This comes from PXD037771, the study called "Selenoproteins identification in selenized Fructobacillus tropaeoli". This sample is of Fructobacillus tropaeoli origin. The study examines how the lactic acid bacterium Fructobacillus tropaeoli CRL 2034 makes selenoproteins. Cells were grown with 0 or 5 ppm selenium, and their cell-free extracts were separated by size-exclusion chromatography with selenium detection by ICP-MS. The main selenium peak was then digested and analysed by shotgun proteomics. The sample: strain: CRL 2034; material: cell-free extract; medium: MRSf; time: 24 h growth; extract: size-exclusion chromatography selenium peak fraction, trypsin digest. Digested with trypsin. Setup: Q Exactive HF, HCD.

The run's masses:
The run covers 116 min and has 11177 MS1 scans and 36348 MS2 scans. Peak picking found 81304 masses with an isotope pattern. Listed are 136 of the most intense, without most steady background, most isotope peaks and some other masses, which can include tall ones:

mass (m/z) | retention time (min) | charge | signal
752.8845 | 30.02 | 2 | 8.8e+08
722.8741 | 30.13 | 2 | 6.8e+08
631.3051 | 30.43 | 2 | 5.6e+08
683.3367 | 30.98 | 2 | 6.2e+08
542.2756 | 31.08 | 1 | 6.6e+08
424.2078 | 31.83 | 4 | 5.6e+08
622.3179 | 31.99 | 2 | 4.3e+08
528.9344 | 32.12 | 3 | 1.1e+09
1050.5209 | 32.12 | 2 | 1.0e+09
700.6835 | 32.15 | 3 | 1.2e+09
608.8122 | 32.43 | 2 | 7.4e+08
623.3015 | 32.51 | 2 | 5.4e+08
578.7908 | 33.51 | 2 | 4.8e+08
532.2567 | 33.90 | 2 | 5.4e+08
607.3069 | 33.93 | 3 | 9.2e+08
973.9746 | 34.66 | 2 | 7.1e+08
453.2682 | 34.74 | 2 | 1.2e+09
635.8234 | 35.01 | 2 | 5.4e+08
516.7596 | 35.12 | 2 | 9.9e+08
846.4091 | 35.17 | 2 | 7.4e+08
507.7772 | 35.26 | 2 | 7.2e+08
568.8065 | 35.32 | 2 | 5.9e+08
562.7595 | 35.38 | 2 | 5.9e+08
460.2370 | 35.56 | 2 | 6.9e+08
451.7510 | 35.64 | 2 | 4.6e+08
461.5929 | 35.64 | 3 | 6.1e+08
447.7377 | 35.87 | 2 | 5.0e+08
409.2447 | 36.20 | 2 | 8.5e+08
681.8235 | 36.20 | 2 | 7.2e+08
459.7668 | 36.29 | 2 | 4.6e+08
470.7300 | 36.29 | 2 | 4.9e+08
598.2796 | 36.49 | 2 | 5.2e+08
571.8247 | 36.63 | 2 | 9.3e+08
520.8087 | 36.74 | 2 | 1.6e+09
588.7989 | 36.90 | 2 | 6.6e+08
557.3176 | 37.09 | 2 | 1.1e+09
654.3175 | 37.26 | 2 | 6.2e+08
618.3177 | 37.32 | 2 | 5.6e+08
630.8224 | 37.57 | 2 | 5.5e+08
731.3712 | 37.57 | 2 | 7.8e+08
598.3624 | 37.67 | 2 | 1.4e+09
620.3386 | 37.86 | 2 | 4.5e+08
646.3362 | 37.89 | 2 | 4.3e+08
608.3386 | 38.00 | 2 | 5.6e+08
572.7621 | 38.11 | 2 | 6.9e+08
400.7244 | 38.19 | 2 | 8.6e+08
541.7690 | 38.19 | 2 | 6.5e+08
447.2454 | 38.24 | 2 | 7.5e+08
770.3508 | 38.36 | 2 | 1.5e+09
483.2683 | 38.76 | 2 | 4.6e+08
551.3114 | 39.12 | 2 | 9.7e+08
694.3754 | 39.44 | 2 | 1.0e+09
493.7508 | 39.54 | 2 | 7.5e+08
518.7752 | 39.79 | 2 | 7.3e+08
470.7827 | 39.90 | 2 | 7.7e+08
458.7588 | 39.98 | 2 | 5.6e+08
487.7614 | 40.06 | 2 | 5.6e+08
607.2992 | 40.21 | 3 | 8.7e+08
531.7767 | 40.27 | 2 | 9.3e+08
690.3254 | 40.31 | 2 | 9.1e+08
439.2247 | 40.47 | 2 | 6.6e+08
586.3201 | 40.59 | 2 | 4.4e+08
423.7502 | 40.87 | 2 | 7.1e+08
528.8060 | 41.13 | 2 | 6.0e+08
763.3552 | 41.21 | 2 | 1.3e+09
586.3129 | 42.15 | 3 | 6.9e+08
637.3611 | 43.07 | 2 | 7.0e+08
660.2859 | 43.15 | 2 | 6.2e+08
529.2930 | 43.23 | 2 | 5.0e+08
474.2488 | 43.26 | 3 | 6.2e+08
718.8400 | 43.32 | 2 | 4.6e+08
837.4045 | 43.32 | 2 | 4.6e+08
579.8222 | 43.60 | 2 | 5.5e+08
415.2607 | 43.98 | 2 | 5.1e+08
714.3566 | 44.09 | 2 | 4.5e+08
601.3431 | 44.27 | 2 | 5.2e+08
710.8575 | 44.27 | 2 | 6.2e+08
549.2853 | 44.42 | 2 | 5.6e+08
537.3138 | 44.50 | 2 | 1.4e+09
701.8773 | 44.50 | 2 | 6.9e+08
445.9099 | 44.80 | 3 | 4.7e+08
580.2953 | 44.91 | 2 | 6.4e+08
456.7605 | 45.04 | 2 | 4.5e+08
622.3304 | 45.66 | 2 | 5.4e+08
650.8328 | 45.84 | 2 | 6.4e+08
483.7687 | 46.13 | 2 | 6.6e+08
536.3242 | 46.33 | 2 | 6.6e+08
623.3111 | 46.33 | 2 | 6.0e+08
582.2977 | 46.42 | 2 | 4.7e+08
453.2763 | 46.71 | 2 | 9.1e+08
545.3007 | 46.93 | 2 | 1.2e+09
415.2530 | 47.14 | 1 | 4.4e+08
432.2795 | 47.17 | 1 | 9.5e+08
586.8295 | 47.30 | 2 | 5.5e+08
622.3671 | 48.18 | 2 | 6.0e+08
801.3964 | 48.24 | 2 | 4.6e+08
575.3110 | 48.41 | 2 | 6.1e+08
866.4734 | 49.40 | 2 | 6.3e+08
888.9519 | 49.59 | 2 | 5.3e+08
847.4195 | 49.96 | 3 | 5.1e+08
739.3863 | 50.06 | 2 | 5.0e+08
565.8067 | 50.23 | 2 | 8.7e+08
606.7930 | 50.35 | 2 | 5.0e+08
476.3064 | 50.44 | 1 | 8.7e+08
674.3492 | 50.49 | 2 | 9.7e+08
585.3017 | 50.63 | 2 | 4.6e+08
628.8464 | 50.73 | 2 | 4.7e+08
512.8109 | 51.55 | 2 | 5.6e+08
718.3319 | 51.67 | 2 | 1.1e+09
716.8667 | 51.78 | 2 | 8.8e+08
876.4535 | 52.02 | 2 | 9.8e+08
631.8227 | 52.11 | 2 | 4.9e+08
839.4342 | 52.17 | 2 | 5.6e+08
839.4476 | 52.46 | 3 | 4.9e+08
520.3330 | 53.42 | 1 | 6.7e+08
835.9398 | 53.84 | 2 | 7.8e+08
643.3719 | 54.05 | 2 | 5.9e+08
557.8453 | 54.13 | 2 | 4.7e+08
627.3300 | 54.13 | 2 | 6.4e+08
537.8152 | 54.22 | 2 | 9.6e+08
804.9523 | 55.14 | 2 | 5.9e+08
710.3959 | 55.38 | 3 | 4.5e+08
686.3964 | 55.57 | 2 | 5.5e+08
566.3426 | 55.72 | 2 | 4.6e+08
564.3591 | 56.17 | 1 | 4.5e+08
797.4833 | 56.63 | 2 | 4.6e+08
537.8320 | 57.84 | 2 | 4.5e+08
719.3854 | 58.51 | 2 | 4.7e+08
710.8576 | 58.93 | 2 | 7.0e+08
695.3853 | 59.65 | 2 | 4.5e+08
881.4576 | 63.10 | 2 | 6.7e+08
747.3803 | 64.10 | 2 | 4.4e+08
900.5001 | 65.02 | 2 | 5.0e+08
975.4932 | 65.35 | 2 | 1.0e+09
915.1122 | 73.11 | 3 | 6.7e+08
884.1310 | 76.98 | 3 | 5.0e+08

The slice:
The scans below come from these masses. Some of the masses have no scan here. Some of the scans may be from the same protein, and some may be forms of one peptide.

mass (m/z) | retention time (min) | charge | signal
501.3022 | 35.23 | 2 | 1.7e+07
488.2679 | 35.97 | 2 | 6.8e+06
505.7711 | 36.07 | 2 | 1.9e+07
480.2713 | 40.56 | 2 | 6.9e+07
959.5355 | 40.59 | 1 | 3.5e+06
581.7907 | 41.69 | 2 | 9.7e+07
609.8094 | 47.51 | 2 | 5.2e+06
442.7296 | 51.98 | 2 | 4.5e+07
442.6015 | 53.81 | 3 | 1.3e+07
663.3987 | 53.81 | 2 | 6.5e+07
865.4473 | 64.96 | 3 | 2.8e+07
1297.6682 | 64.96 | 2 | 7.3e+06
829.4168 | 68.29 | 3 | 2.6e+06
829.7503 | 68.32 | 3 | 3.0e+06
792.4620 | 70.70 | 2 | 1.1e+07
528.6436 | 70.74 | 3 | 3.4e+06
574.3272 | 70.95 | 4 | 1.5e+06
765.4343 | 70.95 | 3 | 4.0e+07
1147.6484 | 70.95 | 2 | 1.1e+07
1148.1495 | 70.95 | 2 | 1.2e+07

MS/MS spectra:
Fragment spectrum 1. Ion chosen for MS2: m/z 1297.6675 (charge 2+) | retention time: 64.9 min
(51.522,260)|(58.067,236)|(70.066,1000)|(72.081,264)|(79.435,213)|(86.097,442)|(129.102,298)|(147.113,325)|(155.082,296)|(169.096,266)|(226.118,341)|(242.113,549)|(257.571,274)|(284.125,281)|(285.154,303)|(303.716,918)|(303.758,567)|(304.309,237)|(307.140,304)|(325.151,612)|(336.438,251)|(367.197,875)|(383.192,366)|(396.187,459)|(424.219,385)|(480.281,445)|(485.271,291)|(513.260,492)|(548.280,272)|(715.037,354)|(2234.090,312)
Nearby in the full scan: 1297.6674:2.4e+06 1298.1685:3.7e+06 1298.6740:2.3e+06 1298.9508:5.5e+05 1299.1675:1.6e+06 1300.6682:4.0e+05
Call: APGSTVAGQANVFVFPSLEAGNIGYK
Certainty: 0.60
What each peak is:
70.066,immonium P
367.197,y3+
242.113,internal PGS
513.260,b6+
396.187,b5-H2O+
480.281,y4+
86.097,immonium L/I
226.118,b3+
147.113,y1+
285.154,internal ANV
129.102,y1-H2O+
485.271,a6+
169.096,b2+
72.081,immonium V

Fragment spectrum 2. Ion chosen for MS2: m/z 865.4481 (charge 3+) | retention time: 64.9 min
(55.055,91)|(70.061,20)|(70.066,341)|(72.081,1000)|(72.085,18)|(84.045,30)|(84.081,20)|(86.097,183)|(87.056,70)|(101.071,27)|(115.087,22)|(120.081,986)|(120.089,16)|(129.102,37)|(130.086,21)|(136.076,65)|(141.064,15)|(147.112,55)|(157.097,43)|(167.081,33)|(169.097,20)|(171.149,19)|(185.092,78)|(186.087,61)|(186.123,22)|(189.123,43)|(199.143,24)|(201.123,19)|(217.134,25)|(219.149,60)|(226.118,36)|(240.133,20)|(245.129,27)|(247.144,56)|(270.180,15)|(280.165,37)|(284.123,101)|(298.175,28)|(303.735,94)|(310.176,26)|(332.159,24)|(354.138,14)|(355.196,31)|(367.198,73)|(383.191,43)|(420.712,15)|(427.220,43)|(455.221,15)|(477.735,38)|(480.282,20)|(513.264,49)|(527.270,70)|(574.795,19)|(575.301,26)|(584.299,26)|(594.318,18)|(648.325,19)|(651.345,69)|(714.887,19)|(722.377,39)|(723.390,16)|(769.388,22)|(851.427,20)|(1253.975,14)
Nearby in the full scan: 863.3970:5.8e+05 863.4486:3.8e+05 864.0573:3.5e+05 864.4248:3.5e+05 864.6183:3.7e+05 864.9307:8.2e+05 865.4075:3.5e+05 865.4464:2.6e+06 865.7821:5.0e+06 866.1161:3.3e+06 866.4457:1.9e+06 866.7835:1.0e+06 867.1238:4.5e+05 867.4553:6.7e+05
Call: APGSTVAGQANVFVFPSLEAGNIGYK
Certainty: 0.99
What each peak is:
72.081,immonium V
120.081,immonium F
70.066,immonium P
86.097,immonium L/I
185.092,internal PS
367.198,y3+
87.056,immonium N
651.345,y6+
136.076,immonium Y
186.087,internal GQ
219.149,internal VF-CO
247.144,internal VF
147.112,y1+
513.264,b6+
157.097,internal PS-CO
427.220,internal PSLE
722.377,y7+
129.102,y1-H2O+
280.165,internal PSL-H2O
226.118,b3+
167.081,internal PS-H2O
84.045,immonium E-H2O
298.175,internal PSL
101.071,immonium Q
245.129,internal FP
584.299,b7+
310.176,y2+
575.301,y11++ isotope
217.134,internal FP-CO
332.159,internal FPS
769.388,b9+
130.086,y1-NH3+
169.097,b2+
84.081,immonium K-NH3
851.427,y8+
480.282,y4+
574.795,y11++
648.325,y12++
201.123,internal TV
594.318,y5+

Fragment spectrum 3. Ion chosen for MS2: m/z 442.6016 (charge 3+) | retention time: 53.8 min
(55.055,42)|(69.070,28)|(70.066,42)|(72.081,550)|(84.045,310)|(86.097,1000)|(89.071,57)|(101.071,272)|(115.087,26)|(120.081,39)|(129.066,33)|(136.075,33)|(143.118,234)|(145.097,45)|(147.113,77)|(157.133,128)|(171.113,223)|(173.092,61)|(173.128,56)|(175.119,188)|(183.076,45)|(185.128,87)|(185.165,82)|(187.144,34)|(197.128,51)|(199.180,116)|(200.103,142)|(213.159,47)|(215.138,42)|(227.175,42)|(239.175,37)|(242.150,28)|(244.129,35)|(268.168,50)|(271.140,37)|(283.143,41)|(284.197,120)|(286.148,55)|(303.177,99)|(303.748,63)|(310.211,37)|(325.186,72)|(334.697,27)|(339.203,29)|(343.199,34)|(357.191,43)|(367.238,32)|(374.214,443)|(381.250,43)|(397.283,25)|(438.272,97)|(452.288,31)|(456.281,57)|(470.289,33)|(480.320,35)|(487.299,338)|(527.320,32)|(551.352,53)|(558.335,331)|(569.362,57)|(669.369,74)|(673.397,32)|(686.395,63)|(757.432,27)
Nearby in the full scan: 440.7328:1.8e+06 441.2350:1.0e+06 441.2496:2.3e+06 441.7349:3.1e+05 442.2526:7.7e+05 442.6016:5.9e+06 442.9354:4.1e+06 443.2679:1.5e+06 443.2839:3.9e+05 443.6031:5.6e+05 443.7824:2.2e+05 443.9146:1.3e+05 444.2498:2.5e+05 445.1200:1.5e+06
Call: VAIITAAQALAQR
Certainty: 0.99
What each peak is:
86.097,immonium L/I
72.081,immonium V
374.214,y3+
487.299,y4+
558.335,y5+
84.045,immonium Q-NH3
101.071,immonium Q
143.118,a2+
171.113,b2+
175.119,y1+
200.103,internal AQ
157.133,internal AI-CO
284.197,b3+
199.180,internal II-CO
303.177,y2+
185.128,internal AI
669.369,y6-NH3+
686.395,y6+
173.092,internal TA
569.362,b6+
286.148,y2-NH3+
551.352,b6-H2O+
197.128,internal IT-H2O
145.097,internal TA-CO
357.191,y3-NH3+
227.175,internal II
215.138,internal IT
271.140,internal AAQ
244.129,internal TAA
480.320,b5-H2O+
187.144,internal IT-CO
757.432,y7+
397.283,b4+

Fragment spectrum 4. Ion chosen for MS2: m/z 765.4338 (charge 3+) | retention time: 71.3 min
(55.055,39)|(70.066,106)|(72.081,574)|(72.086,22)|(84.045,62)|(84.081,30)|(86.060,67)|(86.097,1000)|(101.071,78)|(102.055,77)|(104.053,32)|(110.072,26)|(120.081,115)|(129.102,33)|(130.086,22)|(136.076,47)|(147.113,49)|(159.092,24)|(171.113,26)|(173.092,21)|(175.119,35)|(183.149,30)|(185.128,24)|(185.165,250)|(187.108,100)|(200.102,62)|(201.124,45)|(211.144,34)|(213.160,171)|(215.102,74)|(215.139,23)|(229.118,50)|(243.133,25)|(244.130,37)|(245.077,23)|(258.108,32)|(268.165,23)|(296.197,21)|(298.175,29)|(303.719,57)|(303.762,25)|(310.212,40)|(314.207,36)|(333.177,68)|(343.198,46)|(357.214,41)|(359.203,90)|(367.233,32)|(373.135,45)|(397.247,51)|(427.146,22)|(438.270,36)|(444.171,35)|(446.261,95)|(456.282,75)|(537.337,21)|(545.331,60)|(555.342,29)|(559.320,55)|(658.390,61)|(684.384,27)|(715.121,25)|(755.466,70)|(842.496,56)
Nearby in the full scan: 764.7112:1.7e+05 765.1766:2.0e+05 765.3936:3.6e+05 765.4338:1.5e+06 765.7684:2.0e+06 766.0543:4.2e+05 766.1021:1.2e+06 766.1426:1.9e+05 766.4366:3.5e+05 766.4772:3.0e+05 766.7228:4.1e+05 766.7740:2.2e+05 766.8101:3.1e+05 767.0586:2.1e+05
Call: VLTAAVELAQEDLVSPIVLGEK
Certainty: 0.99
What each peak is:
86.097,immonium L/I
72.081,immonium V
185.165,a2+
213.160,b2+
70.066,immonium P
187.108,internal VS
446.261,y4+
101.071,immonium Q
102.055,immonium E
456.282,b5+
755.466,y7+
333.177,y3+
200.102,internal AQ
84.045,immonium E-H2O
545.331,y5+
842.496,y8+
397.247,internal LVSP
229.118,internal VE
147.113,y1+
343.198,internal TAAV
373.135,internal QED
201.124,internal VE-CO
357.214,internal LTAA
310.212,internal PIV
244.130,internal TAA
314.207,b3+
438.270,b5-H2O+
444.171,internal AQED
211.144,internal PI
129.102,y1-H2O+
258.108,internal QE
367.233,b4-H2O+
84.081,immonium K-NH3
183.149,internal PI-CO
298.175,internal SPI
684.384,b7+
171.113,internal AV
243.133,internal EL
185.128,internal LA
215.139,internal LT
245.077,internal ED
130.086,y1-NH3+
296.197,b3-H2O+
537.337,b6-H2O+
173.092,internal TA

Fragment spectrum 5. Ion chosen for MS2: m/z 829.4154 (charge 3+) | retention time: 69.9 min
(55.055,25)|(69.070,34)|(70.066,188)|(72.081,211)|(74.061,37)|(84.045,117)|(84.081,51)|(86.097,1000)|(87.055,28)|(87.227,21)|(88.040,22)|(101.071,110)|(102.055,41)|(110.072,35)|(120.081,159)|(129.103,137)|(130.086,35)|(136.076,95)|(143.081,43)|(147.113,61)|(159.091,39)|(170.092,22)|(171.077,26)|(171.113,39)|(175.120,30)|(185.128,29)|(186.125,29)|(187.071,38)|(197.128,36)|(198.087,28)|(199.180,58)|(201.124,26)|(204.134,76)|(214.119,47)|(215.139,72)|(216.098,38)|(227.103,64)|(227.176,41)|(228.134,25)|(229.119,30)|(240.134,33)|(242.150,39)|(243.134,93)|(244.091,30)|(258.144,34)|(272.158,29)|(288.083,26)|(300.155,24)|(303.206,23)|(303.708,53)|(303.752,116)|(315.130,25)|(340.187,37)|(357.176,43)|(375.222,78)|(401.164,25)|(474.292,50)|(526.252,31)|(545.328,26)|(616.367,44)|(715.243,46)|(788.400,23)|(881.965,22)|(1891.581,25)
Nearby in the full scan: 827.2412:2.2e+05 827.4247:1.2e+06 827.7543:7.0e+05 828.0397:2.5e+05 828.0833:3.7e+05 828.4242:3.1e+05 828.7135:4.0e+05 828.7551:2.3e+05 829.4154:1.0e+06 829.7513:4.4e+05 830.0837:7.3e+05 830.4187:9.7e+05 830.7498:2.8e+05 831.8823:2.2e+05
Call: ELAPELADQIDGDLQFDAAVVEK
Certainty: 0.90
What each peak is:
86.097,immonium L/I
72.081,immonium V
70.066,immonium P
120.081,immonium F
129.103,y1-H2O+
84.045,immonium E-H2O
101.071,immonium Q
243.134,b2+
375.222,y3+
215.139,a2+
227.103,internal PE
147.113,y1+
84.081,immonium K-NH3
474.292,y4+
616.367,y6+
357.176,internal DQI
143.081,internal AA
102.055,a1+
171.113,internal AV
242.150,internal QI
216.098,internal DQ-CO
187.071,internal AD
340.187,internal PEL
74.061,y1++
130.086,y1-NH3+
258.144,y2-H2O+
526.252,internal PELAD
244.091,internal DQ
229.119,internal ID
185.128,internal LA
201.124,internal ID-CO
545.328,y5+
288.083,internal DGD
315.130,internal ADQ
401.164,internal IDGD
300.155,internal LAD
88.040,immonium D

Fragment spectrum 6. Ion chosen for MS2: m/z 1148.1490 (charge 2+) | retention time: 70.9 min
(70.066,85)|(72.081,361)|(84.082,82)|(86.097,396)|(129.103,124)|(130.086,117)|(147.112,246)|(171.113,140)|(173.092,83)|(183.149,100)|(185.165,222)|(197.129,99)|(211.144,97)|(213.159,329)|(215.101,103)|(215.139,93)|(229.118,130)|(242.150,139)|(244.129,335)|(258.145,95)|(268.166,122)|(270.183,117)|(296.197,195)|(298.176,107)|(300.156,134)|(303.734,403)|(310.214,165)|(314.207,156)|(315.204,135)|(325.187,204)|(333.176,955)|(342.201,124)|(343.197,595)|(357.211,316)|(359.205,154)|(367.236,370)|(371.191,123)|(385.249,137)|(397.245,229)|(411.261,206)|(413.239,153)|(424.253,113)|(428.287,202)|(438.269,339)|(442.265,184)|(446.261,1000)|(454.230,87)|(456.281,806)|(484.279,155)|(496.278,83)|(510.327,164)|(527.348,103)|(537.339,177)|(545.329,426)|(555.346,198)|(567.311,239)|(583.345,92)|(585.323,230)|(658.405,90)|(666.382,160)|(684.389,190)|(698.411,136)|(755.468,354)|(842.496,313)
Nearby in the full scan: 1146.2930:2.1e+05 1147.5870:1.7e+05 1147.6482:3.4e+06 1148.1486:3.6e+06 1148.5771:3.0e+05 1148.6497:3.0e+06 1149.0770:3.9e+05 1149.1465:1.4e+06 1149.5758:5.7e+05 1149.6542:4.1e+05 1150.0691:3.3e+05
Call: VLTAAVELAQEDLVSPIVLGEK as its M+1 isotope
Certainty: 0.99
What each peak is:
446.261,y4+
333.176,y3+
456.281,b5+
343.197,internal TAAV
545.329,y5+
86.097,immonium L/I
367.236,b4-H2O+
72.081,immonium V
755.468,y7+
438.269,b5-H2O+
244.129,internal TAA
213.159,b2+
357.211,internal LTAA
842.496,y8+
147.112,y1+
397.245,internal LVSP
185.165,a2+
428.287,a5+
555.346,b6+
296.197,b3-H2O+
684.389,b7+
537.339,b6-H2O+
310.214,internal PIV
666.382,b7-H2O+
314.207,b3+
413.239,internal AVEL
171.113,internal AV
242.150,internal AAV
300.156,internal AVE
229.118,internal VE
342.201,internal VEL
129.103,y1-H2O+
371.191,internal AAVE
270.183,internal VLG
130.086,y1-NH3+
298.176,internal SPI
183.149,internal PI-CO
197.129,internal LT-H2O
211.144,internal PI
258.145,y2-H2O+
215.139,internal LT
658.405,y6+
70.066,immonium P
173.092,internal TA
84.082,immonium K-NH3

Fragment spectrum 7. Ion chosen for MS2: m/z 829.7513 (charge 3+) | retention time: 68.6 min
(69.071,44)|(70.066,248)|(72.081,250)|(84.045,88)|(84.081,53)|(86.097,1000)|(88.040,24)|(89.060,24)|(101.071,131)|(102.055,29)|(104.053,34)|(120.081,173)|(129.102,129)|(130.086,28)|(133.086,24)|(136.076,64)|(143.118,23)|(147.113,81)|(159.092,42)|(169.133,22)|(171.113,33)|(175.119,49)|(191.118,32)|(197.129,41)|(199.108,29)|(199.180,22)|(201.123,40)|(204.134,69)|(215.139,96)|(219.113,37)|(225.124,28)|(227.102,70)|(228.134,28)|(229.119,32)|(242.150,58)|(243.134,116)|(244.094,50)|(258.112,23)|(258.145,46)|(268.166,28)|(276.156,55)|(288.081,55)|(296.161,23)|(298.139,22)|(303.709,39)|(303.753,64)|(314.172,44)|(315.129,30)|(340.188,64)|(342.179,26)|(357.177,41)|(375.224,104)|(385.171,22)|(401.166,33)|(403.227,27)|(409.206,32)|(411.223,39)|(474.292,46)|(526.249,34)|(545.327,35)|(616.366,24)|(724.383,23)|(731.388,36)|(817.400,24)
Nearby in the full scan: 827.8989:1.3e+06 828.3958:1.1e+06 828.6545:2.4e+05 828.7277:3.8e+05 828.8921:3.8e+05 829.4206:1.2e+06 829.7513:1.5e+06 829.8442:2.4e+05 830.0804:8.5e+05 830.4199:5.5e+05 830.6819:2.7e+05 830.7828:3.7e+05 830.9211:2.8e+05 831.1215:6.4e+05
Call: ELAPELADQIDGDLQFDAAVVEK as its M+1 isotope
Certainty: 0.98
What each peak is:
86.097,immonium L/I
72.081,immonium V
70.066,immonium P
120.081,immonium F
101.071,immonium Q
129.102,y1-H2O+
243.134,b2+
375.224,y3+
215.139,a2+
84.045,immonium E-H2O
147.113,y1+
227.102,internal PE
340.188,internal PEL
242.150,internal QI
288.081,internal DGD
276.156,y2+
84.081,immonium K-NH3
244.094,internal DQ
258.145,y2-H2O+
474.292,y4+
314.172,b3+
357.177,internal DQI
201.123,internal ID-CO
411.223,b4+
731.388,y7+
545.327,y5+
526.249,internal PELAD
401.166,internal IDGD
171.113,internal AV
229.119,internal ID
315.129,internal ADQ
199.108,internal PE-CO
102.055,a1+
130.086,y1-NH3+
225.124,b2-H2O+
616.366,y6+
88.040,immonium D
724.383,b7+
143.118,internal AV-CO
296.161,b3-H2O+
298.139,internal APE

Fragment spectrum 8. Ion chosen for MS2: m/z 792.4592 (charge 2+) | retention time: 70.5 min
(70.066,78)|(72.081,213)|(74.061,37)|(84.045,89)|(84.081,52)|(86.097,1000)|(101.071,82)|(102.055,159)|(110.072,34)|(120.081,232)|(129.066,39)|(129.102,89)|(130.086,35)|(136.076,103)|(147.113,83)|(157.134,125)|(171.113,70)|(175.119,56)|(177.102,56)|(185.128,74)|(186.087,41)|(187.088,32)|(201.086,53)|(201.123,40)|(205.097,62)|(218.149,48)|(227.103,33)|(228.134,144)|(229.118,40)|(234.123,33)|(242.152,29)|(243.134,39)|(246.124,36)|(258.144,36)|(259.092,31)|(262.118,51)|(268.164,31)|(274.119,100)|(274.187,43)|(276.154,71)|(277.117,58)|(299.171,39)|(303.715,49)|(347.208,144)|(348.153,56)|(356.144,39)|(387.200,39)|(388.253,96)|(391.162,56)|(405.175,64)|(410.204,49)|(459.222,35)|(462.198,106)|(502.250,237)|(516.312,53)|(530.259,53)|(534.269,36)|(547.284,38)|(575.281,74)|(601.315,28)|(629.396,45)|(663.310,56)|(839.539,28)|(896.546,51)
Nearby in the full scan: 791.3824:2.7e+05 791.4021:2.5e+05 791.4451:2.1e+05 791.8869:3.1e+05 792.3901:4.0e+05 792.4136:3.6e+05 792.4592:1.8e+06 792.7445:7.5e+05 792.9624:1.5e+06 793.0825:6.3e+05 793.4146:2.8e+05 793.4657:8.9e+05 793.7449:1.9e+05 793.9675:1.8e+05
Call: LGGFEAIGPILQGLAK
Certainty: 0.99
What each peak is:
86.097,immonium L/I
120.081,immonium F
102.055,immonium E
228.134,b3+
388.253,y4+
129.102,y1-H2O+
84.045,immonium E-H2O
147.113,y1+
101.071,immonium Q
70.066,immonium P
575.281,b6+
171.113,b2+
405.175,internal GFEA
391.162,internal GGFE
348.153,internal FEA
516.312,y5+
84.081,immonium K-NH3
896.546,y9+
262.118,internal GGF
218.149,y2+
629.396,y6+
201.123,y2-NH3+
299.171,internal LQG
547.284,a6+
130.086,y1-NH3+
268.164,internal IGP
839.539,y8+

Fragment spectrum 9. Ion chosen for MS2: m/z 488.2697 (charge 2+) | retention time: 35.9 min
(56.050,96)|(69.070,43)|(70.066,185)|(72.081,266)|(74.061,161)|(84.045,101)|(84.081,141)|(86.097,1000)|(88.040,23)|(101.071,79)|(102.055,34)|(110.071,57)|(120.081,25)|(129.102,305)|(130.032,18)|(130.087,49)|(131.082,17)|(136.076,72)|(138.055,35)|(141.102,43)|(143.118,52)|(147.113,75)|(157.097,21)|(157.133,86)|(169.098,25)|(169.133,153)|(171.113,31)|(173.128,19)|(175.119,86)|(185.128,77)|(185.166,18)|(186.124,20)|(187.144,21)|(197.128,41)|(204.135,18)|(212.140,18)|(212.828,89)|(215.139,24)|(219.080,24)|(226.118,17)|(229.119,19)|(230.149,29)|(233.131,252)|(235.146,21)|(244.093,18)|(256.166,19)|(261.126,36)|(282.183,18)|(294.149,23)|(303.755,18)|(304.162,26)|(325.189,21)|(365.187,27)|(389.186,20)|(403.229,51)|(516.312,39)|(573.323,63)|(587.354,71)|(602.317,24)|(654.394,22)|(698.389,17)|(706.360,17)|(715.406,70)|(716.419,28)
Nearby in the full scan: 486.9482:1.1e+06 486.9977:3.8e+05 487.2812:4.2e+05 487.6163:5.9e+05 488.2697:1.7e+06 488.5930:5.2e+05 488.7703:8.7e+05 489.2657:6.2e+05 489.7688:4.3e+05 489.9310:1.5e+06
Call: M[Oxidation]IQALVER
Certainty: 0.99
What each peak is:
86.097,immonium L/I
72.081,immonium V
233.131,a2+
84.045,immonium E-H2O
157.133,internal AL-CO
175.119,y1+
101.071,immonium Q
185.128,internal AL
587.354,y5+
715.406,y6+
403.229,y3+
197.128,b2-CH4SO+
516.312,y4+
261.126,b2+
102.055,immonium E
304.162,y2+
325.189,b3-CH4SO+
389.186,b3+
229.119,internal VE
698.389,y6-NH3+

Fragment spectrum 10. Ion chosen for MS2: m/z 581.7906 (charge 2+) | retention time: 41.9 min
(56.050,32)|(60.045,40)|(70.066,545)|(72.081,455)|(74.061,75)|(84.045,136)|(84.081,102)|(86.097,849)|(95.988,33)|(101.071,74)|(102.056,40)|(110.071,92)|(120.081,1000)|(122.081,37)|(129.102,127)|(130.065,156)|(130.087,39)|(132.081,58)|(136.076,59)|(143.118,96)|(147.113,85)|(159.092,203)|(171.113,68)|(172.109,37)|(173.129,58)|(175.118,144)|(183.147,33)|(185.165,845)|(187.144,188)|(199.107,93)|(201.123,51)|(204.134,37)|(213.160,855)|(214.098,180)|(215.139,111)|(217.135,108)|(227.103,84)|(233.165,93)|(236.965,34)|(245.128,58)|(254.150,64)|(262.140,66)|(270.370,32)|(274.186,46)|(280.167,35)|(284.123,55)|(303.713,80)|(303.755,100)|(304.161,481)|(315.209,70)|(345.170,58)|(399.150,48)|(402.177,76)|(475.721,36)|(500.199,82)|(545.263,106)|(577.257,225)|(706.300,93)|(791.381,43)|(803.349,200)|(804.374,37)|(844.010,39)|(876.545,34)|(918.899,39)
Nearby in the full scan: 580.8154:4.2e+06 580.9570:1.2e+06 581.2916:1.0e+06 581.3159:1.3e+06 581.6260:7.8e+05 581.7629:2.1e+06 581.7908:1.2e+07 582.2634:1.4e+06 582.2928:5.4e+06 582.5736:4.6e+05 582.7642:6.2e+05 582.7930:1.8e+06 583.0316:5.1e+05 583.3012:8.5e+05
Call: LVFPEGTDER
Certainty: 0.99
What each peak is:
120.081,immonium F
213.160,b2+
86.097,immonium L/I
185.165,a2+
70.066,immonium P
304.161,y2+
72.081,immonium V
577.257,y5+
803.349,y7+
175.118,y1+
84.045,immonium E-H2O
217.135,internal FP-CO
199.107,internal PE-CO
706.300,y6+
227.103,internal PE
500.199,internal PEGTD
402.177,y7++
74.061,immonium T
245.128,internal FP
284.123,internal PEG
102.056,immonium E

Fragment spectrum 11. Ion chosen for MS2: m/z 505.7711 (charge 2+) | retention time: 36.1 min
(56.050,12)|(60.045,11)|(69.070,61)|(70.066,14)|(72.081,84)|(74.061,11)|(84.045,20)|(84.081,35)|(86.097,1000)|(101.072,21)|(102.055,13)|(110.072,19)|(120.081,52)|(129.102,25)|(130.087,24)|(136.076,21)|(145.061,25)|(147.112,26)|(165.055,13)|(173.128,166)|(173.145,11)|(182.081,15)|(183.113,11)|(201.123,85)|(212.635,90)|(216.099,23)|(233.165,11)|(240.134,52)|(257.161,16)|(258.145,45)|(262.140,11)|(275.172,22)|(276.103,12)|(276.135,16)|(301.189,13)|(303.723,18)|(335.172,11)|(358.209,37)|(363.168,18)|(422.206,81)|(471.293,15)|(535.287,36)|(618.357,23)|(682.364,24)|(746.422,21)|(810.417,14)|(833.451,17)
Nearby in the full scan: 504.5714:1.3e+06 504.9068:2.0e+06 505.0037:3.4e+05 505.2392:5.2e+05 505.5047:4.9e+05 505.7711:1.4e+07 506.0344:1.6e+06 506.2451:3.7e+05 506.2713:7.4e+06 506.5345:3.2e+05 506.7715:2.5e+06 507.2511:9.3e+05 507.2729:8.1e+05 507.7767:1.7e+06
Call: ISGAFIM[Oxidation]QK
Certainty: 0.99
What each peak is:
86.097,immonium L/I
173.128,a2+
201.123,b2+
422.206,y3+
120.081,immonium F
240.134,b3-H2O+
258.145,b3+
358.209,y3-CH4SO+
535.287,y4+
84.081,immonium K-NH3
147.112,y1+
129.102,y1-H2O+
145.061,internal SG
130.087,y1-NH3+
682.364,y5+
618.357,y5-CH4SO+
216.099,internal SGA
275.172,y2+
101.072,immonium Q
746.422,y7-CH4SO+
84.045,immonium Q-NH3
363.168,internal SGAF
833.451,y8-CH4SO+
257.161,y2-H2O+
276.135,internal GAF
471.293,y4-CH4SO+
810.417,y7+
276.103,internal M[Oxidation]Q
60.045,immonium S
183.113,b2-H2O+

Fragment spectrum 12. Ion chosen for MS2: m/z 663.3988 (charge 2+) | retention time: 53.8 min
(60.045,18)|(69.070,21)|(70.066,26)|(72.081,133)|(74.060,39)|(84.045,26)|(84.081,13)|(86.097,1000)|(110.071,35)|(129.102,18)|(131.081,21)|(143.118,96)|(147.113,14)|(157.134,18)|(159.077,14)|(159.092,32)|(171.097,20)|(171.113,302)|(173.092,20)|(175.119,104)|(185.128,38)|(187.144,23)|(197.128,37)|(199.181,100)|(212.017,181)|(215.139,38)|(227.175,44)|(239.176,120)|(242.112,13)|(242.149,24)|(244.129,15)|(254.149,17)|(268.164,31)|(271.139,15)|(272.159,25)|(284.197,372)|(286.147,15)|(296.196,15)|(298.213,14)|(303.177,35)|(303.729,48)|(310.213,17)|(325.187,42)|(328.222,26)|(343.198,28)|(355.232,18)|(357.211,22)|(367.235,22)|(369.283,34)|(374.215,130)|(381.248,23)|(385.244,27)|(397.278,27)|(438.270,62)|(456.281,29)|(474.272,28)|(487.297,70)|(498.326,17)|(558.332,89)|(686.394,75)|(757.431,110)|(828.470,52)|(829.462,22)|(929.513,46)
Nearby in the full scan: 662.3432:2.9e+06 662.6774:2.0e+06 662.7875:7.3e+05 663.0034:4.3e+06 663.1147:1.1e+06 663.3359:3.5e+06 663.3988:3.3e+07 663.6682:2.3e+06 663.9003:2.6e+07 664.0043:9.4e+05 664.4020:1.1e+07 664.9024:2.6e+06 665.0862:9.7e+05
The same neutral mass as scan 3, in a different charge state and at about the same time. The peaks in common include scan 3's b4+, y1+, y2+, y3+, y4+, y5+, y6+ and y7+.
Call: VAIITAAQALAQR
Certainty: 0.99
What each peak is:
86.097,immonium L/I
284.197,b3+
171.113,b2+
72.081,immonium V
374.215,y3+
757.431,y7+
175.119,y1+
199.181,internal II-CO
143.118,a2+
558.332,y5+
686.394,y6+
487.297,y4+
828.470,y8+
929.513,y9+
227.175,internal II
74.060,immonium T
215.139,internal IT
185.128,internal AI
197.128,internal IT-H2O
303.177,y2+
369.283,a4+
397.278,b4+
328.222,internal IIT
84.045,immonium Q-NH3
187.144,internal IT-CO
357.211,internal ITAA
173.092,internal TA
157.134,internal AI-CO
310.213,internal IIT-H2O
498.326,b5+
244.129,internal TAA
286.147,y2-NH3+
271.139,internal AAQ
298.213,internal AII

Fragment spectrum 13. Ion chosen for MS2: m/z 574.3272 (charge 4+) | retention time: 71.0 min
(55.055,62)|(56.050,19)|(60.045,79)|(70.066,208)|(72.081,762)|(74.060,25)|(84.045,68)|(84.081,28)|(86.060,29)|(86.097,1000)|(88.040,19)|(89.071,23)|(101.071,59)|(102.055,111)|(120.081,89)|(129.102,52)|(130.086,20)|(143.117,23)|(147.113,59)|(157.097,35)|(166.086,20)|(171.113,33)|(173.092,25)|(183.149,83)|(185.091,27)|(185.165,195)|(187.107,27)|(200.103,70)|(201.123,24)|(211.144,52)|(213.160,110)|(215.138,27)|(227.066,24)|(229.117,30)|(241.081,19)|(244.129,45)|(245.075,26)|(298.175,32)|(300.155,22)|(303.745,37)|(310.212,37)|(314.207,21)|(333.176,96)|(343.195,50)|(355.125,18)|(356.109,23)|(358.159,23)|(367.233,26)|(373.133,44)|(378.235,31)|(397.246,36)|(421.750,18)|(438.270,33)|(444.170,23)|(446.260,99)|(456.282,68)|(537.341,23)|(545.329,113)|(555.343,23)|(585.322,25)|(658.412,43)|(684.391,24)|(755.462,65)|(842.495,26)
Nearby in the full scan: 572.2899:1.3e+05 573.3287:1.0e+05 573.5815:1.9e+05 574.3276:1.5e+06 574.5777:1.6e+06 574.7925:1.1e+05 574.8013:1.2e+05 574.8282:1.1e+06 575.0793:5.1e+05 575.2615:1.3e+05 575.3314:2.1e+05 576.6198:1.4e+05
The same neutral mass as scan 4, in a different charge state and at about the same time. Shared peaks include that scan's b5+, b7+, y1+, y3+, y4+, y5+, y7+ and y8+.
Call: VLTAAVELAQEDLVSPIVLGEK
Certainty: 0.99
What each peak is:
86.097,immonium L/I
72.081,immonium V
70.066,immonium P
185.165,a2+
545.329,y5+
102.055,immonium E
213.160,b2+
446.260,y4+
333.176,y3+
183.149,internal PI-CO
60.045,immonium S
200.103,internal AQ
84.045,immonium E-H2O
456.282,b5+
755.462,y7+
101.071,immonium Q
147.113,y1+
211.144,internal PI
129.102,y1-H2O+
343.195,internal TAAV
244.129,internal TAA
373.133,internal QED
658.412,y6+
310.212,internal PIV
397.246,internal LVSP
157.097,internal SP-CO
438.270,b5-H2O+
171.113,internal AV
298.175,internal SPI
378.235,y7++
229.117,internal VE
84.081,immonium K-NH3
187.107,internal VS
215.138,internal LT
185.091,internal SP
842.495,y8+
245.075,internal ED
367.233,b4-H2O+
173.092,internal TA
74.060,y1++
227.066,internal ED-H2O
201.123,internal VE-CO
684.391,b7+
444.170,internal AQED
143.117,internal AV-CO
537.341,b6-H2O+
358.159,internal EDL
555.343,b6+
300.155,internal AVE
314.207,b3+
130.086,y1-NH3+
88.040,immonium D
355.125,internal QED-H2O
421.750,y8++

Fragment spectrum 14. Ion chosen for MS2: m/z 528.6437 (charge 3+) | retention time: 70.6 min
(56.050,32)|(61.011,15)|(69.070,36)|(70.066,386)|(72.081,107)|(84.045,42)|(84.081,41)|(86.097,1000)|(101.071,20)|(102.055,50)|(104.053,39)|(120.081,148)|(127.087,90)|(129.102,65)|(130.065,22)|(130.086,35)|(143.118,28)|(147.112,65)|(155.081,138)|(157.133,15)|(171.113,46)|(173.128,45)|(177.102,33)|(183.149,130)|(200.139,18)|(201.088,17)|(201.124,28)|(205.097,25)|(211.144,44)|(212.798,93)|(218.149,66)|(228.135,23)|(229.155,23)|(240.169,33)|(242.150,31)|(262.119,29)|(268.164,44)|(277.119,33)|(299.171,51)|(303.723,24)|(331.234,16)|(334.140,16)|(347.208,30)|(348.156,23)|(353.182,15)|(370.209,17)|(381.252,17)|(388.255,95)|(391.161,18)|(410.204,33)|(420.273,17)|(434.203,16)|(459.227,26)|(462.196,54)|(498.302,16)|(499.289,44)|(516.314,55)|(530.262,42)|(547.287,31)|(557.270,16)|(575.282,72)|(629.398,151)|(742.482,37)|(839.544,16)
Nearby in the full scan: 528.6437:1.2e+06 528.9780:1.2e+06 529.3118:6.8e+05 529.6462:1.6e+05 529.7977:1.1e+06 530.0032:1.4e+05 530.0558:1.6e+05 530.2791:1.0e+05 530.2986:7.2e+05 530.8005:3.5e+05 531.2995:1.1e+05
The same neutral mass as scan 8, in a different charge state and at about the same time. The peaks in common include scan 8's b2+, b3+, b6+, y1+, y2+, y4+, y5+ and y6+.
Call: LGGFEAIGPILQGLAK
Certainty: 0.99
What each peak is:
86.097,immonium L/I
70.066,immonium P
629.398,y6+
120.081,immonium F
155.081,internal GP
183.149,internal PI-CO
388.255,y4+
127.087,internal GP-CO
575.282,b6+
218.149,y2+
129.102,y1-H2O+
147.112,y1+
516.314,y5+
299.171,internal LQG
102.055,immonium E
171.113,b2+
268.164,internal IGP
499.289,y5-NH3+
211.144,internal PI
84.045,immonium E-H2O
84.081,immonium K-NH3
742.482,y7+
130.086,y1-NH3+
277.119,internal FE
177.102,internal GF-CO
547.287,a6+
242.150,internal LQ
262.119,internal GGF
143.118,a2+
201.124,y2-NH3+
205.097,internal GF
348.156,internal FEA
228.135,b3+
101.071,immonium Q
391.161,internal GGFE
200.139,a3+
201.088,internal EA
381.252,internal IGPI
420.273,y8++
370.209,internal QGLA
331.234,y3+
557.270,b6-H2O+
334.140,internal GFE

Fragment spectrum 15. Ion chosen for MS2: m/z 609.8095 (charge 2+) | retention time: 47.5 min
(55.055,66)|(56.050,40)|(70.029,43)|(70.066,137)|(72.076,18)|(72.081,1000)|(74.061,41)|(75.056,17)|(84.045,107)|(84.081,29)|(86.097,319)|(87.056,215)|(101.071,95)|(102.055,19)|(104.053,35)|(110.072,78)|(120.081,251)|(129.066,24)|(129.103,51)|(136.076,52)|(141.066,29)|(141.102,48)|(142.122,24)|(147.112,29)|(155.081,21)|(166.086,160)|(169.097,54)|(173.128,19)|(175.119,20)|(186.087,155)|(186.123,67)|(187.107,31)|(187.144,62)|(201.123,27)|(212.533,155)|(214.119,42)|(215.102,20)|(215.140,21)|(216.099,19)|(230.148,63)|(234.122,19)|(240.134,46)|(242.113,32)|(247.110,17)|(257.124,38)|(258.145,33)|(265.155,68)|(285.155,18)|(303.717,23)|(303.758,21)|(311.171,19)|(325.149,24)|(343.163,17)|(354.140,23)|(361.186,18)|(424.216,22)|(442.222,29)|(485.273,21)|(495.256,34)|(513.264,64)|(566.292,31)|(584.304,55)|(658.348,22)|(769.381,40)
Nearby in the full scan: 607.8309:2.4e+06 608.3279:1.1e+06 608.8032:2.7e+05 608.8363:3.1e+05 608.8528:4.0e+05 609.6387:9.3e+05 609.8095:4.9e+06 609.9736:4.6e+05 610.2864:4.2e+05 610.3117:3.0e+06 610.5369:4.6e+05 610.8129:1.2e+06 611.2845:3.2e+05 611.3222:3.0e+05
Compared with scan 2, the neutral mass is about 1375.72 Da lighter. The peaks in common include scan 2's b2+, b6+, b7+ and b9+.
Call: APGSTVAGQANVF
Certainty: 0.85
What each peak is:
72.081,immonium V
120.081,immonium F
87.056,immonium N
166.086,y1+
186.087,internal GQ
70.066,immonium P
84.045,immonium Q-NH3
101.071,immonium Q
265.155,y2+
186.123,internal NV-CO
513.264,b6+
584.304,b7+
169.097,b2+
141.102,a2+
214.119,internal NV
74.061,immonium T
769.381,b9+
257.124,internal AGQ
495.256,b6-H2O+
242.113,internal PGS
566.292,b7-H2O+
201.123,internal TV
129.066,internal AG
155.081,internal PG
485.273,a6+
173.128,internal TV-CO
361.186,y3-H2O+
285.155,internal ANV
343.163,internal PGST

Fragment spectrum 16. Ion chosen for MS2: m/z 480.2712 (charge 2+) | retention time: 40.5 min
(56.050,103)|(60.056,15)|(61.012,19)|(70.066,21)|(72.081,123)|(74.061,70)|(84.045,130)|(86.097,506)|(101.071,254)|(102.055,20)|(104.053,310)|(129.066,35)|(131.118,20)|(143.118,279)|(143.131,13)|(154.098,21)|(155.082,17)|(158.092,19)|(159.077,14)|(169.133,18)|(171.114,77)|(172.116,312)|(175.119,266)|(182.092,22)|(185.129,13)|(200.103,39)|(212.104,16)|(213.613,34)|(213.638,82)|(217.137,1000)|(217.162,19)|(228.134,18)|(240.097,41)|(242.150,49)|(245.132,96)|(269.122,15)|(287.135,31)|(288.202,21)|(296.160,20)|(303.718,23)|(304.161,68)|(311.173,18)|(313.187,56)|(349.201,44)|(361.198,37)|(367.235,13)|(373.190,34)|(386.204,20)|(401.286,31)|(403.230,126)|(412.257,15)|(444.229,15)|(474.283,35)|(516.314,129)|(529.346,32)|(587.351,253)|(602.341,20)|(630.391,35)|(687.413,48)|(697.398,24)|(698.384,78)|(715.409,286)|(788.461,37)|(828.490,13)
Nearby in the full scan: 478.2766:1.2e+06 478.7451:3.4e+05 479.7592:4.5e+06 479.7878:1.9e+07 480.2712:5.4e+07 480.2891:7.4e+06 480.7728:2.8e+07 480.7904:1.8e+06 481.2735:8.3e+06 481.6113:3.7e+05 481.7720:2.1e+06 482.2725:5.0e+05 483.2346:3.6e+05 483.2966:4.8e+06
Against scan 9, this peptide measures about 16.00 Da lighter. The peaks in common include that scan's y1+, y2+, y3+, y4+, y5+ and y6+. Shifted by that mass: scan 9's b2+ to 245.132, b3+ to 373.190.
Call: MIQALVER
Certainty: 0.99
What each peak is:
217.137,a2+
86.097,immonium L/I
104.053,immonium M
715.409,y6+
175.119,y1+
101.071,immonium Q
587.351,y5+
84.045,immonium E-H2O
516.314,y4+
403.230,y3+
72.081,immonium V
245.132,b2+
698.384,y6-NH3+
304.161,y2+
313.187,internal IQA
242.150,internal IQ
349.201,y6-H2O++
200.103,internal QA
373.190,b3+
287.135,y2-NH3+
697.398,y6-H2O+
386.204,y3-NH3+
102.055,immonium E
158.092,y1-NH3+
412.257,internal QALV
444.229,b4+
185.129,internal AL
828.490,y7+
Apparently also in the isolation window: GLTGTQLIR (2+), giving b2+ 171.114, y2+ 288.202, y3+ 401.286, y4+ 529.346, y5+ 630.391, y6+ 687.413, y7+ 788.461

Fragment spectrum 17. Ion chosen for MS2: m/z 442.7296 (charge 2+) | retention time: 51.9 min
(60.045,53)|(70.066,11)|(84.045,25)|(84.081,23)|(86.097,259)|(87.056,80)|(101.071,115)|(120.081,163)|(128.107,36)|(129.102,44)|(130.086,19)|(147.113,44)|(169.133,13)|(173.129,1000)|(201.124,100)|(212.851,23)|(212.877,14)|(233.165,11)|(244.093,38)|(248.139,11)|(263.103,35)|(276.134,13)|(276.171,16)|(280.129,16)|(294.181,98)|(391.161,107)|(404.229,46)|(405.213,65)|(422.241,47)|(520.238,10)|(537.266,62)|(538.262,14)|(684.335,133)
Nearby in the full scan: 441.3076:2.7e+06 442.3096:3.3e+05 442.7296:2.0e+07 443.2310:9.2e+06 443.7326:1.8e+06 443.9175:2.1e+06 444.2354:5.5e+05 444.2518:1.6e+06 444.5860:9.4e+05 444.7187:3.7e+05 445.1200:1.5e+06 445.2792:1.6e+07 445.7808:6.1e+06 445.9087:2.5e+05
Call: SLFDQFK
Certainty: 0.99
What each peak is:
173.129,a2+
86.097,immonium L/I
120.081,immonium F
684.335,y5+
101.071,immonium Q
391.161,internal FDQ
201.124,b2+
294.181,y2+
405.213,y3-NH3+
537.266,y4+
60.045,a1+
422.241,y3+
404.229,y3-H2O+
129.102,y1-H2O+
147.113,y1+
244.093,internal DQ
263.103,internal FD
84.045,immonium Q-NH3
84.081,immonium K-NH3
130.086,y1-NH3+
276.171,y2-H2O+
276.134,internal QF
248.139,internal QF-CO
520.238,y4-NH3+

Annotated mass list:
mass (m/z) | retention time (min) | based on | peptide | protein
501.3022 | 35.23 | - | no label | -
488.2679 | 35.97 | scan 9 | M[Oxidation]IQALVER | Phosphate acetyltransferase (A0A3F3H7Z1)
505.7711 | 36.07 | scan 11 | ISGAFIM[Oxidation]QK | Phosphate acetyltransferase (A0A3F3H7Z1)
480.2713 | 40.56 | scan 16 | MIQALVER | Phosphate acetyltransferase (A0A3F3H7Z1)
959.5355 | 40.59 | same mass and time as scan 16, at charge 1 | MIQALVER | Phosphate acetyltransferase (A0A3F3H7Z1)
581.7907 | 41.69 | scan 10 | LVFPEGTDER | Phosphate acetyltransferase (A0A3F3H7Z1)
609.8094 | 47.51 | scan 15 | APGSTVAGQANVF | Phosphate acetyltransferase (A0A3F3H7Z1)
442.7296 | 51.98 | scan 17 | SLFDQFK | Phosphate acetyltransferase (A0A3F3H7Z1)
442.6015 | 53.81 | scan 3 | VAIITAAQALAQR | Phosphate acetyltransferase (A0A3F3H7Z1)
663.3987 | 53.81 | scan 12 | VAIITAAQALAQR | Phosphate acetyltransferase (A0A3F3H7Z1)
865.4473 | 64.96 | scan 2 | APGSTVAGQANVFVFPSLEAGNIGYK | Phosphate acetyltransferase (A0A3F3H7Z1)
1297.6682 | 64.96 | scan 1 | APGSTVAGQANVFVFPSLEAGNIGYK (uncertain) | Phosphate acetyltransferase (A0A3F3H7Z1), if the peptide is right
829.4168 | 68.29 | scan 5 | ELAPELADQIDGDLQFDAAVVEK | Phosphate acetyltransferase (A0A3F3H7Z1)
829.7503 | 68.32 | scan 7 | ELAPELADQIDGDLQFDAAVVEK as its M+1 isotope | Phosphate acetyltransferase (A0A3F3H7Z1)
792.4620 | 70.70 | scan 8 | LGGFEAIGPILQGLAK | Phosphate acetyltransferase (A0A3F3H7Z1)
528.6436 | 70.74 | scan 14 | LGGFEAIGPILQGLAK | Phosphate acetyltransferase (A0A3F3H7Z1)
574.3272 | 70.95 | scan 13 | VLTAAVELAQEDLVSPIVLGEK | Phosphate acetyltransferase (A0A3F3H7Z1)
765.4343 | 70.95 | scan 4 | VLTAAVELAQEDLVSPIVLGEK | Phosphate acetyltransferase (A0A3F3H7Z1)
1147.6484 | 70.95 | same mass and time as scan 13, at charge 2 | VLTAAVELAQEDLVSPIVLGEK | Phosphate acetyltransferase (A0A3F3H7Z1)
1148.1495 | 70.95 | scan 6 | VLTAAVELAQEDLVSPIVLGEK as its M+1 isotope | Phosphate acetyltransferase (A0A3F3H7Z1)

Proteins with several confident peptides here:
- Scans 2, 3, 4, 5, 6, 7, 8, 9, 10, 11, 12, 13, 14, 15, 16 and 17: 10 peptides of Phosphate acetyltransferase (FTRO_0012470, A0A3F3H7Z1). These scans cover residues 2-8, 18-49, 82-89, 150-158, 227-249, 255-280, 285-300 and 317-329 of its 329 residues. Scan 1 may belong here too.